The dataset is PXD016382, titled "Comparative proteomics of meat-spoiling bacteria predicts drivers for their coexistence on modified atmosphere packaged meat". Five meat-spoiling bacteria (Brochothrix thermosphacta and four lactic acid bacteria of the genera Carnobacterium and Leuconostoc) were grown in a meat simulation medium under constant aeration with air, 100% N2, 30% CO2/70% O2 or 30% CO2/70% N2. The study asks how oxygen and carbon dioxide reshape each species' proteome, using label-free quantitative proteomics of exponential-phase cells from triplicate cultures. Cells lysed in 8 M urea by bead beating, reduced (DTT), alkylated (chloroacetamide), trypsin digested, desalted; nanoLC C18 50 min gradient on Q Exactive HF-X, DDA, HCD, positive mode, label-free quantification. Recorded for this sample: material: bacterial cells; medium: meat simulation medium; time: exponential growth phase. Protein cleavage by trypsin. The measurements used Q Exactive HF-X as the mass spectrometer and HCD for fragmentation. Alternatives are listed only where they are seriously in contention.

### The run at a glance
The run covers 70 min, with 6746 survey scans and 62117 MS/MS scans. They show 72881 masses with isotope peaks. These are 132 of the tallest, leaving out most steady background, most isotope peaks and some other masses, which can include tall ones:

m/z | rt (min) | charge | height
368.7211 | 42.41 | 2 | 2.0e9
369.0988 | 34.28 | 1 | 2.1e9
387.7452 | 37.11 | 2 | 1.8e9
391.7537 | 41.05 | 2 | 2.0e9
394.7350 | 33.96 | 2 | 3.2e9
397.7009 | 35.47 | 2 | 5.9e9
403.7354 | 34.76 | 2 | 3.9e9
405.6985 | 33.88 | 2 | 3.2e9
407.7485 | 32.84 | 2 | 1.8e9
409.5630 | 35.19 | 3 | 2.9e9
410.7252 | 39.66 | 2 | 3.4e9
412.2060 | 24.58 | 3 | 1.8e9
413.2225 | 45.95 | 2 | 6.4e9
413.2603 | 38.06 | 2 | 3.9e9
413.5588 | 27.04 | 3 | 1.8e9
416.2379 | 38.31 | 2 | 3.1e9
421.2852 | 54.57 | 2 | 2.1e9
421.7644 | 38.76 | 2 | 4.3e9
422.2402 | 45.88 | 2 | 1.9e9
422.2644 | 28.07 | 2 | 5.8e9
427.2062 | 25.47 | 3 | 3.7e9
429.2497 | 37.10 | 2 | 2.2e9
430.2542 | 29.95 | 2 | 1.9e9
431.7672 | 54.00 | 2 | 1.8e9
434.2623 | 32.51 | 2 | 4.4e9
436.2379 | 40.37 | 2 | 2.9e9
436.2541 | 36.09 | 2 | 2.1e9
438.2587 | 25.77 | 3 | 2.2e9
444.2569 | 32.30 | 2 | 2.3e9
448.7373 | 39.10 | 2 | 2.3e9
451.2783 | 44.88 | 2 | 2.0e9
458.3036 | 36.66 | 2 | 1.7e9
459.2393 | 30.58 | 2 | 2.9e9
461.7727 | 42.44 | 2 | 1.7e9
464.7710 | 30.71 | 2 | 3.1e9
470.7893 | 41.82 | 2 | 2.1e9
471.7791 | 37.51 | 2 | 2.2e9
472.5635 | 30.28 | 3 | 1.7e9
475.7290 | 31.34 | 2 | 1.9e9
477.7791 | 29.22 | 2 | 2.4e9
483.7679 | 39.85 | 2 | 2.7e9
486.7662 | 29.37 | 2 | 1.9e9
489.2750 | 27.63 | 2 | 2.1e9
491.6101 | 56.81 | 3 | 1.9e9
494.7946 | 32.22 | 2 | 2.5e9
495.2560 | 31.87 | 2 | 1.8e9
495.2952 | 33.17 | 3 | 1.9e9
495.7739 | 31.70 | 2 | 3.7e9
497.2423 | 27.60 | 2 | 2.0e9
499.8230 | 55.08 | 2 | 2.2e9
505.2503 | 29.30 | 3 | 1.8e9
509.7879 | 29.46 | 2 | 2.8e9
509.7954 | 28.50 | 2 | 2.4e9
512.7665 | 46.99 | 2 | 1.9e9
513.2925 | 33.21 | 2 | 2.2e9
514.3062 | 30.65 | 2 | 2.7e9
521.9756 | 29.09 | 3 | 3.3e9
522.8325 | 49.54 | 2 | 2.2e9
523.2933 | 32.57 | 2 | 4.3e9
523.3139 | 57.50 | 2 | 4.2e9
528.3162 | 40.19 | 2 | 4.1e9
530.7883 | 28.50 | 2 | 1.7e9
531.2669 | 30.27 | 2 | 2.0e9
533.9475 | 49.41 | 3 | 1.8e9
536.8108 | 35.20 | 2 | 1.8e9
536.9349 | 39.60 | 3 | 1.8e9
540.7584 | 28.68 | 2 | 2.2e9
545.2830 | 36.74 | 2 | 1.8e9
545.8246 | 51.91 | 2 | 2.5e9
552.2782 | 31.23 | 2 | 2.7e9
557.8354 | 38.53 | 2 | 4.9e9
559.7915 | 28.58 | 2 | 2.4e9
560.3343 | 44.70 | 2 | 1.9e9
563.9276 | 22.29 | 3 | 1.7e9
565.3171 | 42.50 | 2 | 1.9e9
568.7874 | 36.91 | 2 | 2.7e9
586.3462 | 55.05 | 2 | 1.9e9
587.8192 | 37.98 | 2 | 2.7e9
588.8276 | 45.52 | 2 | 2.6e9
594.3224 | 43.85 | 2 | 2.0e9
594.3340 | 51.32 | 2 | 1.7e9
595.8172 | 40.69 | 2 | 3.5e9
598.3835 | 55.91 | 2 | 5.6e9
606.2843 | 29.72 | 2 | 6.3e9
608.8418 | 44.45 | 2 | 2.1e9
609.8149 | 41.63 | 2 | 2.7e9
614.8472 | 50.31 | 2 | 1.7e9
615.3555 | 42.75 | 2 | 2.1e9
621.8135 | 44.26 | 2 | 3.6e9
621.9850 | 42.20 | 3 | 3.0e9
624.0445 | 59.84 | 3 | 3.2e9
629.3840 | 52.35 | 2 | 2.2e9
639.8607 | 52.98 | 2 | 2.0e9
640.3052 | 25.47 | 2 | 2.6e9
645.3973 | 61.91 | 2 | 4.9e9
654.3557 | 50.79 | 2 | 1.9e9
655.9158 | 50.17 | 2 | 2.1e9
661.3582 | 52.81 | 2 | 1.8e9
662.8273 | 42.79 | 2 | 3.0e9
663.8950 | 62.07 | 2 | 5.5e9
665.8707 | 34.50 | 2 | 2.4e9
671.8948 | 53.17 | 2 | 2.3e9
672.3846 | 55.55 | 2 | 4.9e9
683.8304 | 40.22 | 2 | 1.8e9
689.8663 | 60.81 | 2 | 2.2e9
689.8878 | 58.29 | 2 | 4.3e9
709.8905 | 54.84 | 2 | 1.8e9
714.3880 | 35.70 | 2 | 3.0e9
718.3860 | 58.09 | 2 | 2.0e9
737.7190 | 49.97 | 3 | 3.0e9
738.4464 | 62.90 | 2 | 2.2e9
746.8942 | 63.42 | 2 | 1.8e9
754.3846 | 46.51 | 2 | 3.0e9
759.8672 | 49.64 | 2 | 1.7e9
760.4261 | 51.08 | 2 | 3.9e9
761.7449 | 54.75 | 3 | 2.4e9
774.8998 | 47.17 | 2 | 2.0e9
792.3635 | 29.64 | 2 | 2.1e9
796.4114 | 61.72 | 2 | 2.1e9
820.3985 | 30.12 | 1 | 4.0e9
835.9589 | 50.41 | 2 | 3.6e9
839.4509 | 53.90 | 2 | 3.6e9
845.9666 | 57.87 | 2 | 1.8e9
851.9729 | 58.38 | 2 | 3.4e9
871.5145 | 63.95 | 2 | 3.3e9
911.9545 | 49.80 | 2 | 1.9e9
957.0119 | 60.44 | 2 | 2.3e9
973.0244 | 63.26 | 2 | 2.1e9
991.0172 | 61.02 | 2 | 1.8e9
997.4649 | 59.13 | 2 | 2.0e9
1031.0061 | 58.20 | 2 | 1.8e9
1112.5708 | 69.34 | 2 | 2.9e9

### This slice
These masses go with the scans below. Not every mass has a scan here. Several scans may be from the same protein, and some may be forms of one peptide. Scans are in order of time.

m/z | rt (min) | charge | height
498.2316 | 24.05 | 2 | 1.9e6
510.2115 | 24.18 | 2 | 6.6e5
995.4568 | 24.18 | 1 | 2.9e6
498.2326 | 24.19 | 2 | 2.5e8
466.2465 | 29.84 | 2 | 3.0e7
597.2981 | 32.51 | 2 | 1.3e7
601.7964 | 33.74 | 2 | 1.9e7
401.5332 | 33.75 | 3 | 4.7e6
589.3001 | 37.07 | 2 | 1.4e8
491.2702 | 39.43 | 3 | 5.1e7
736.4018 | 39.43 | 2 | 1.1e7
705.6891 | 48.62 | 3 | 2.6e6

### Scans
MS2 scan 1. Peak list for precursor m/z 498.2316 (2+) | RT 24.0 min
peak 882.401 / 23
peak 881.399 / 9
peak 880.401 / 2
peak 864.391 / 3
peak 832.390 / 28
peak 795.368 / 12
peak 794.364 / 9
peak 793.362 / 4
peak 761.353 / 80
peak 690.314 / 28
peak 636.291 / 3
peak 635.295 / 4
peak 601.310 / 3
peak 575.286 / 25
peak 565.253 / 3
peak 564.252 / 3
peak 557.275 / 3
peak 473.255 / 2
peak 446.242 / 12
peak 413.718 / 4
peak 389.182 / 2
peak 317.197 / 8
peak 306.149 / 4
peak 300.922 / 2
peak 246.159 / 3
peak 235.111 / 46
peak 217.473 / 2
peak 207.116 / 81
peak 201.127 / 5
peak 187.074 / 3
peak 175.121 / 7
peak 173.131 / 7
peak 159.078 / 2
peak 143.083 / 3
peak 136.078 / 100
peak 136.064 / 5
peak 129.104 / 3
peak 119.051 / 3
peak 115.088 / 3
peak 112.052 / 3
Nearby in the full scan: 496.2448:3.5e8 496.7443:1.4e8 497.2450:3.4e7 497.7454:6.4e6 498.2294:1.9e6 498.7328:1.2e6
Fragment annotation: int AA-CO = 115.088, immonium Y = 136.078, int AA = 143.083, int AD-CO = 159.078, y1 = 175.121, int AD = 187.074, a2 = 207.116, b2 = 235.111, y2 = 246.159, b3 = 306.149, y3 = 317.197, y4 = 446.242, y5-H2O = 557.275, y5 = 575.286, y6 = 690.314, y7 = 761.353, y8 = 832.390
Candidates: {"YAADEEAAR": "99%"}
Source protein: Polyribonucleotide nucleotidyltransferase (pnp, A0AAW8RAW8)

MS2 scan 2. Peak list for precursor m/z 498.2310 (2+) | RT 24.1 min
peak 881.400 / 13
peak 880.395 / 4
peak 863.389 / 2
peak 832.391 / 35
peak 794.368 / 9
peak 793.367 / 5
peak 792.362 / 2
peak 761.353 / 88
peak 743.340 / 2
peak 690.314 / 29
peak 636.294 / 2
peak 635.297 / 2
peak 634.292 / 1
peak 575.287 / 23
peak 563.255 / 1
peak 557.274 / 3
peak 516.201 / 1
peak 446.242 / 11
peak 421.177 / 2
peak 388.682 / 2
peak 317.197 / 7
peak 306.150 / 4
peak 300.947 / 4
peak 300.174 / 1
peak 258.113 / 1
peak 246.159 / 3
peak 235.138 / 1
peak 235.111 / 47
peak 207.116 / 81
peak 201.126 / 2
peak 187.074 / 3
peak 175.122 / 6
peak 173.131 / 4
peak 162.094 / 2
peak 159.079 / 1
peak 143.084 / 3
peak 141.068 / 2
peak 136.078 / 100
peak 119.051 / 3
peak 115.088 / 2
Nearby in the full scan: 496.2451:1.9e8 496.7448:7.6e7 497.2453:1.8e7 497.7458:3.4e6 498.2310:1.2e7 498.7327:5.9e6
The same precursor as scan 1 and at about the same time. Recurring here: that scan's y1, y2, y3, y4, y5, y6, y7 and y8.
Fragment annotation: int AA-CO = 115.088, immonium Y = 136.078, int AA = 143.084, int AD-CO = 159.079, y1 = 175.122, int AD = 187.074, a2 = 207.116, b2 = 235.111, y2 = 246.159, int AAD = 258.113, y3-NH3 = 300.174, b3 = 306.150, y3 = 317.197, b4 = 421.177, y4 = 446.242, y5-H2O = 557.274, y5 = 575.287, y6 = 690.314, y7-H2O = 743.340, y7 = 761.353, y8 = 832.391
Candidates: {"YAADEEAAR": "99%"}
Source protein: Polyribonucleotide nucleotidyltransferase (pnp, A0AAW8RAW8)

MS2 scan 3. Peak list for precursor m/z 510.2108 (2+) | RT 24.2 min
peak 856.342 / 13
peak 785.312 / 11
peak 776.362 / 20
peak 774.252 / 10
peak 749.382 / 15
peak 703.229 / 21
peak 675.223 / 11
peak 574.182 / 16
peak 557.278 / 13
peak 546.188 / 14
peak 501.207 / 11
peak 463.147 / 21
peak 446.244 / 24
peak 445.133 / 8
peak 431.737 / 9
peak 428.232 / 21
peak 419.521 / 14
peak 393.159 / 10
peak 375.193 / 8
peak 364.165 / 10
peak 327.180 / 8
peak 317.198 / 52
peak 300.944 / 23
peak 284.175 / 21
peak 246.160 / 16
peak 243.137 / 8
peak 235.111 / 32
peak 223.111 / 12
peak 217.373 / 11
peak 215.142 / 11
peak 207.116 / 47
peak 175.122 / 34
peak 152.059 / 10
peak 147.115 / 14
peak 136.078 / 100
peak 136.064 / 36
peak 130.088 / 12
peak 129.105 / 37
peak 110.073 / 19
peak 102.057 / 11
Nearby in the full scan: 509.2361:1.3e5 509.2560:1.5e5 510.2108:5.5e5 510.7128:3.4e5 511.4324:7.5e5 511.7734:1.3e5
Compared with scan 1, the neutral mass is about 23.96 Da heavier. Recurring here: that scan's b2, y1, y2, y3 and y4. Moved by the same mass: that scan's y7 to 785.312, y8 to 856.342.
Fragment annotation: immonium E = 102.057, immonium Y = 136.078, y1 = 175.122, a2 = 207.116, b2 = 235.111, y2 = 246.160, y3 = 317.198, y7++ = 393.159, y4-H2O = 428.232, b4 = 445.133, y4 = 446.244, prec-H2O++ = 501.207, a5 = 546.188, y5-H2O = 557.278, b5 = 574.182, b6 = 703.229, y7 = 785.312, y8 = 856.342
Candidates: {"YAADEEAAR + an aluminium ion in place of three protons (+23.958 Da) (site open)": "90%"}
Source protein: Polyribonucleotide nucleotidyltransferase (pnp, A0AAW8RAW8)

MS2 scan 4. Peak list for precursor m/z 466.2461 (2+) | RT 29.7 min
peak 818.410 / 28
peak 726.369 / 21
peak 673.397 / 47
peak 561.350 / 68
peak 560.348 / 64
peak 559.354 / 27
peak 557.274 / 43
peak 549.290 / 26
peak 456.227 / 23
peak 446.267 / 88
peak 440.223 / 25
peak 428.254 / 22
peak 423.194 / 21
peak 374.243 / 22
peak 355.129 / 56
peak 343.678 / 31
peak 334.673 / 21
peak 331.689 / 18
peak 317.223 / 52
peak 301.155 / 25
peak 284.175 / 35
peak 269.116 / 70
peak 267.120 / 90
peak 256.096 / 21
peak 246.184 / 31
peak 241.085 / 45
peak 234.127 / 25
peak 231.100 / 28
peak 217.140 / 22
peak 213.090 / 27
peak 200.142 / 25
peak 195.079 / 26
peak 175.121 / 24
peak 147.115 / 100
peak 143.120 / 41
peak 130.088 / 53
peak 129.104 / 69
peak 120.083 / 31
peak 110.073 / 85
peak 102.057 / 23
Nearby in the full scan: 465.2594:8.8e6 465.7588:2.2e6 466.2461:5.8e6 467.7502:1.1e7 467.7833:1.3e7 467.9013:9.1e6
Fragment annotation: a1 = 102.057, y1-H2O = 129.104, y1-NH3 = 130.088, y1 = 147.115, a2 = 231.100, b2-H2O = 241.085, y2 = 246.184, y3 = 317.223, b3-H2O = 355.129, y4-H2O = 428.254, y4 = 446.267, y5 = 559.354, y6 = 673.397
Candidates: {"EENIEAVK": "99%"}
Source protein: Polyribonucleotide nucleotidyltransferase (pnp, A0AAW8RAW8)

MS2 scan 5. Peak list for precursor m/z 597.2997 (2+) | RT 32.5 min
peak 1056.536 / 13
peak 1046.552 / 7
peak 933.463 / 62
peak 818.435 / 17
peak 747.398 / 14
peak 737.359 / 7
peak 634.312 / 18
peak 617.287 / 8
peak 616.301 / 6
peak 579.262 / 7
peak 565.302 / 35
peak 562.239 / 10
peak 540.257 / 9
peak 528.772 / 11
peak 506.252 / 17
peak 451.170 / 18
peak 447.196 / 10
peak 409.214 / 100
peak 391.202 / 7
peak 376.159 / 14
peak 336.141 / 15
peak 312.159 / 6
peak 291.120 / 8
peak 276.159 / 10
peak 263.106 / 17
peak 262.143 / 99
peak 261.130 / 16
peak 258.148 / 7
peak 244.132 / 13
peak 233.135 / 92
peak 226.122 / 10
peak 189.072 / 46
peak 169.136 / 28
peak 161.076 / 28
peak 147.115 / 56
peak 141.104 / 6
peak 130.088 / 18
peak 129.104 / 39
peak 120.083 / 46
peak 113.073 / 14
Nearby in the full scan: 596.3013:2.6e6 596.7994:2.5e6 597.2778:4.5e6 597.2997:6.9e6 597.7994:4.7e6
Fragment annotation: y1-H2O = 129.104, y1-NH3 = 130.088, y1 = 147.115, a2 = 233.135, y2-H2O = 258.148, b2 = 261.130, y2 = 276.159, b3-CH4SO = 312.159, b3 = 376.159, b4 = 447.196, y4 = 506.252, prec-CH4SO++ = 565.302, y5-H2O = 616.301, y5-NH3 = 617.287, y5 = 634.312, y6 = 747.398, y7 = 818.435, y8 = 933.463, y9 = 1046.552
Candidates: {"M(ox)IDAIQTEEK": "99%"}
Source protein: Polyribonucleotide nucleotidyltransferase (pnp, A0AAW8RAW8)

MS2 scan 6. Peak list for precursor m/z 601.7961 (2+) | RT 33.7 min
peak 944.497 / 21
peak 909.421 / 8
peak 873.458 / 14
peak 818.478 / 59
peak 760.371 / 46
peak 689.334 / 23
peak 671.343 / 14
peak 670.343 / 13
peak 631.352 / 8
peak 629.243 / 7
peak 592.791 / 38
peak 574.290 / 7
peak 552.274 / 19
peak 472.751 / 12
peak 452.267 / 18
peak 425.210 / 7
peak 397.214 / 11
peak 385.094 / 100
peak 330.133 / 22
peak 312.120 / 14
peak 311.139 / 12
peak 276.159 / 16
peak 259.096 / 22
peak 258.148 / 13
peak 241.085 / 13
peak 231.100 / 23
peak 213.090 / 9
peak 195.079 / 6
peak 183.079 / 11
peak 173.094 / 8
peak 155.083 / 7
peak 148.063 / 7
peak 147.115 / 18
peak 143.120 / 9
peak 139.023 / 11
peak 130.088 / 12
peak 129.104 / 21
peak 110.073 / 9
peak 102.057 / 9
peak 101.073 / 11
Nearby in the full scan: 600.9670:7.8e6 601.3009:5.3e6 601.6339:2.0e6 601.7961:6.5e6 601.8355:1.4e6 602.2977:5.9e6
Fragment annotation: a1 = 102.057, immonium H = 110.073, y1-H2O = 129.104, y1-NH3 = 130.088, y1 = 147.115, a2 = 231.100, b2-H2O = 241.085, y2-H2O = 258.148, b2 = 259.096, y2 = 276.159, b3-H2O = 312.120, b3 = 330.133, b4-H2O = 425.210, y8++ = 472.751, y4 = 552.274, prec-H2O++ = 592.791, y5 = 689.334, y6 = 760.371, y7 = 873.458, b8-H2O = 909.421, y8 = 944.497
Candidates: {"EEAIAHFEEK": "99%"}
Source protein: Polyribonucleotide nucleotidyltransferase (pnp, A0AAW8RAW8)

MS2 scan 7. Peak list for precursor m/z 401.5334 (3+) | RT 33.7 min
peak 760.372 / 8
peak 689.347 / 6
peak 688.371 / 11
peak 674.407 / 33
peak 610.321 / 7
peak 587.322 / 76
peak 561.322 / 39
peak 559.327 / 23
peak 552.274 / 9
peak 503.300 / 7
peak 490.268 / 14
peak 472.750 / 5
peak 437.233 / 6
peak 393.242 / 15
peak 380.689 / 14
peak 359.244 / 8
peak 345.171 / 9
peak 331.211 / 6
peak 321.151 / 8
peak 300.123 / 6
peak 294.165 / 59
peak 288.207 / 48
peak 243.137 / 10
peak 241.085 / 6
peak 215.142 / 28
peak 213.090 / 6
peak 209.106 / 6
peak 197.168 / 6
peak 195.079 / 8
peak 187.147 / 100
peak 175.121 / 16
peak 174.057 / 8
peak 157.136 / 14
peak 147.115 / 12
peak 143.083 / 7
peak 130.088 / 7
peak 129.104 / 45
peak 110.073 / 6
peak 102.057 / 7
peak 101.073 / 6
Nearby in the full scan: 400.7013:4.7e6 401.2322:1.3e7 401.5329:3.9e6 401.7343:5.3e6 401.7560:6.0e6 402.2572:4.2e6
The same neutral mass as scan 6, at another charge and at about the same time. The peaks in common include that scan's y1, y4, y6 and y8++.
Fragment annotation: a1 = 102.057, immonium H = 110.073, y1-H2O = 129.104, y1-NH3 = 130.088, y1 = 147.115, b2-H2O = 241.085, y5++ = 345.171, y6++ = 380.689, y7++ = 437.233, y8++ = 472.750, y4 = 552.274, y6 = 760.372
Candidates: {"EEAIAHFEEK": "90%"}
Source protein: Polyribonucleotide nucleotidyltransferase (pnp, A0AAW8RAW8)

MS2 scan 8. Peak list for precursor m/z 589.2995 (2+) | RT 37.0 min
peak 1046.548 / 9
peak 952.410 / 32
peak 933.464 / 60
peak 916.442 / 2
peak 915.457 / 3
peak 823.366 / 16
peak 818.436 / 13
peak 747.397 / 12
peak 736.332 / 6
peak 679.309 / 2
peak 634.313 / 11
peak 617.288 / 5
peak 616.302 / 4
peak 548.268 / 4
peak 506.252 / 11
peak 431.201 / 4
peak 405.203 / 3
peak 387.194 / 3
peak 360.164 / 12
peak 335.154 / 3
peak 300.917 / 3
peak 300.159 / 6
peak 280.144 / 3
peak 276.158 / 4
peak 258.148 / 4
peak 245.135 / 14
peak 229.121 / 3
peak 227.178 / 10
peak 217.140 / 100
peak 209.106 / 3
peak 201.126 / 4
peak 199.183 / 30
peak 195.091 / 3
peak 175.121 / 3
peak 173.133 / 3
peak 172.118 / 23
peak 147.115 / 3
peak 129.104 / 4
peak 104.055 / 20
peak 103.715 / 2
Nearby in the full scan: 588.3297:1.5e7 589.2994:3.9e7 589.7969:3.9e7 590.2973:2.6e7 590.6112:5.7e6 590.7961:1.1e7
Compared with scan 5, the neutral mass is about 16.00 Da lighter. The peaks in common include that scan's y1, y2, y4, y5, y6, y7, y8 and y9. Shifted by that mass: that scan's b2 to 245.135, b3 to 360.164, b4 to 431.201.
Fragment annotation: immonium M = 104.055, y1-H2O = 129.104, y1 = 147.115, int ID-CO = 201.126, a2 = 217.140, int ID = 229.121, b2 = 245.135, y2-H2O = 258.148, y2 = 276.158, int IDA = 300.159, b3 = 360.164, y3-H2O = 387.194, y3 = 405.203, b4 = 431.201, y4 = 506.252, y5-H2O = 616.302, y5-NH3 = 617.288, y5 = 634.313, y6 = 747.397, y7 = 818.436, y8-H2O = 915.457, y8-NH3 = 916.442, y8 = 933.464, y9 = 1046.548
Candidates: {"MIDAIQTEEK": "99%"}
Source protein: Polyribonucleotide nucleotidyltransferase (pnp, A0AAW8RAW8)
Looks chimeric with: LIESGMNVC(cam)R/2 at m/z 589.79, with y1 = 175.121, b2 = 227.178, y2 = 335.154, y4 = 548.268, y5 = 679.309, y6 = 736.332, y7 = 823.366, y8 = 952.410

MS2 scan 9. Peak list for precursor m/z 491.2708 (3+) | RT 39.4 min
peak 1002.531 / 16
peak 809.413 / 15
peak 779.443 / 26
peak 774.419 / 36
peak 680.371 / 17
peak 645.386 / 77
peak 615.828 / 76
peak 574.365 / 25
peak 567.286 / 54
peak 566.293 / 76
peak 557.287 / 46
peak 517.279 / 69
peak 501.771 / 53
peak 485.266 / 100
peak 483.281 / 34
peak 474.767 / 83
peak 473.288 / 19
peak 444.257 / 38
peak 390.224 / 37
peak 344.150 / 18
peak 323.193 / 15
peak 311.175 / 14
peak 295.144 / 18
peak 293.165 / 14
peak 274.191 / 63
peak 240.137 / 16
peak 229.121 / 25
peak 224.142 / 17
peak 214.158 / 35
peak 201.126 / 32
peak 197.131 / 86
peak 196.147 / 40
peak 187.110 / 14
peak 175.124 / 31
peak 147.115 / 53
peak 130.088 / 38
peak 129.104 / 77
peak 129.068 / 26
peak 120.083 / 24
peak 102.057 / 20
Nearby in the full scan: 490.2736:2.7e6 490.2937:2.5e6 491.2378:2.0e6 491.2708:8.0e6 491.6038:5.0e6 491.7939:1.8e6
Fragment annotation: immonium E = 102.057, y1 = 175.124, int VE-CO = 201.126, a2 = 214.158, b2-H2O = 224.142, int VE = 229.121, y2 = 274.191, y5++ = 323.193, int VED = 344.150, y7++ = 444.257, prec-H2O+++ = 485.266, y8++ = 501.771, y4 = 517.279, y9-H2O++ = 557.287, y9++ = 566.293, b5-H2O = 567.286, y10++ = 615.828, b6-H2O = 680.371, y6 = 774.419, b7-H2O = 809.413, y8 = 1002.531
Candidates: {"QIVEDLEKNEVR": "99%"}
Source protein: Polyribonucleotide nucleotidyltransferase (pnp, A0AAW8RAW8)

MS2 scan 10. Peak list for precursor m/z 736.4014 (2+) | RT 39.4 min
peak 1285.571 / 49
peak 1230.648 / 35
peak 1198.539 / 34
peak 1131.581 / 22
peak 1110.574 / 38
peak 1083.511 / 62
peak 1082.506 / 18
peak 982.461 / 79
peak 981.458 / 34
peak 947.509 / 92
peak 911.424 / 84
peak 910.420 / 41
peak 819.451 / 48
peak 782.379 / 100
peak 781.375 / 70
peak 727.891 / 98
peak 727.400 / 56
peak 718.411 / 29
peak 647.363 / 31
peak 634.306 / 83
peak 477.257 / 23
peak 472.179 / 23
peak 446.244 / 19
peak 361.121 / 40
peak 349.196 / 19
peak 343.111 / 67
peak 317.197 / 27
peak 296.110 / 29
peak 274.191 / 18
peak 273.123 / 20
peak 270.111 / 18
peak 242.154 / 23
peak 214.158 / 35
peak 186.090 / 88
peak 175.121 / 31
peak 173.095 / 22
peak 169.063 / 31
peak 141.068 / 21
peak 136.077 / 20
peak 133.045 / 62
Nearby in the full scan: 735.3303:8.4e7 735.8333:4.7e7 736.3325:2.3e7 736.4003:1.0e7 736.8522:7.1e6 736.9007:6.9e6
Fragment annotation: y1 = 175.121, a2 = 214.158, b2 = 242.154, y2 = 274.191, prec-H2O++ = 727.400, prec-NH3++ = 727.891, y9 = 1131.581, y10 = 1230.648
Candidates: {"QIVEDLEKNEVR": "90%"}
Source protein: Polyribonucleotide nucleotidyltransferase (pnp, A0AAW8RAW8)
Looks chimeric with: ANSDTAEFGMEAAR/2 at m/z 735.33, with b2 = 186.090, b3 = 273.123, y3 = 317.197, y4 = 446.244, y6 = 634.306, y7 = 781.375, y8 = 910.420, y9 = 981.458, y10 = 1082.506

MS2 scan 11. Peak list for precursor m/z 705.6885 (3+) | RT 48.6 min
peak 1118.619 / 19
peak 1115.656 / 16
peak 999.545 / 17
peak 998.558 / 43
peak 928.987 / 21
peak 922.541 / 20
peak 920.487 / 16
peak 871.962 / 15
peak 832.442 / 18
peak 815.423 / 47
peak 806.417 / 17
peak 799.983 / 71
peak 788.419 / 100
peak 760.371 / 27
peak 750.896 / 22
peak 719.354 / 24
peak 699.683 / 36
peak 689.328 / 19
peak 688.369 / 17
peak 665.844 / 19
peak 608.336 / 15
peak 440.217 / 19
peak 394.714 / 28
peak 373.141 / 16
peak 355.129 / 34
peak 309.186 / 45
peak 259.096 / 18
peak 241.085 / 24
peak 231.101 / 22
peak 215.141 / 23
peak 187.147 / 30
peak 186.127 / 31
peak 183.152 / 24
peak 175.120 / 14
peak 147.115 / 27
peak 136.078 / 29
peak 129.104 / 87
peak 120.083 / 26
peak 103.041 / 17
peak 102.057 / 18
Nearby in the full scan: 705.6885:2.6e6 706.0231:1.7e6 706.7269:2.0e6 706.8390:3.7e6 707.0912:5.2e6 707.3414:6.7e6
Relative to scan 7, this peptide measures about 912.47 Da heavier. Shared peaks include that scan's y1 and y6. Shifted by that mass, divided by the ion's charge: that scan's y8++ to 928.987 (y16++ here).
Fragment annotation: a1 = 102.057, immonium F = 120.083, y1-H2O = 129.104, y1 = 147.115, a2 = 231.101, b2-H2O = 241.085, b2 = 259.096, b3-H2O = 355.129, b3 = 373.141, y11++ = 665.844, y5 = 689.328, prec-H2O+++ = 699.683, y13++ = 750.896, y6 = 760.371, y14-H2O++ = 806.417, y14++ = 815.423, y15++ = 871.962, y16++ = 928.987
Candidates: {"EENIEAVKEEAIAHFEEK": "90%"}
Source protein: Polyribonucleotide nucleotidyltransferase (pnp, A0AAW8RAW8)

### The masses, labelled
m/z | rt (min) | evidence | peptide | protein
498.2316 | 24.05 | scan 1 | YAADEEAAR | pnp
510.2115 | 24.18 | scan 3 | YAADEEAAR, carrying an aluminium ion in place of three protons (+23.958 Da) at an undetermined site | pnp
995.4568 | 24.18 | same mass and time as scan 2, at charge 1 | YAADEEAAR | pnp
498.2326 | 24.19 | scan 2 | YAADEEAAR | pnp
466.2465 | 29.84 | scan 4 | EENIEAVK | pnp
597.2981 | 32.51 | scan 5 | M(ox)IDAIQTEEK | pnp
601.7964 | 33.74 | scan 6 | EEAIAHFEEK | pnp
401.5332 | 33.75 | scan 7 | EEAIAHFEEK | pnp
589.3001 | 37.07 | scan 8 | MIDAIQTEEK | pnp
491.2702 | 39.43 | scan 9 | QIVEDLEKNEVR | pnp
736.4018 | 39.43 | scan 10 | QIVEDLEKNEVR | pnp
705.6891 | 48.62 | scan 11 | EENIEAVKEEAIAHFEEK | pnp

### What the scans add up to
- Scans 1, 2, 3, 4, 5, 6, 7, 8, 9, 10 and 11: 6 peptides of Polyribonucleotide nucleotidyltransferase (pnp, A0AAW8RAW8). These scans cover residues 253-262, 266-292 and 299-310 of its 710 residues.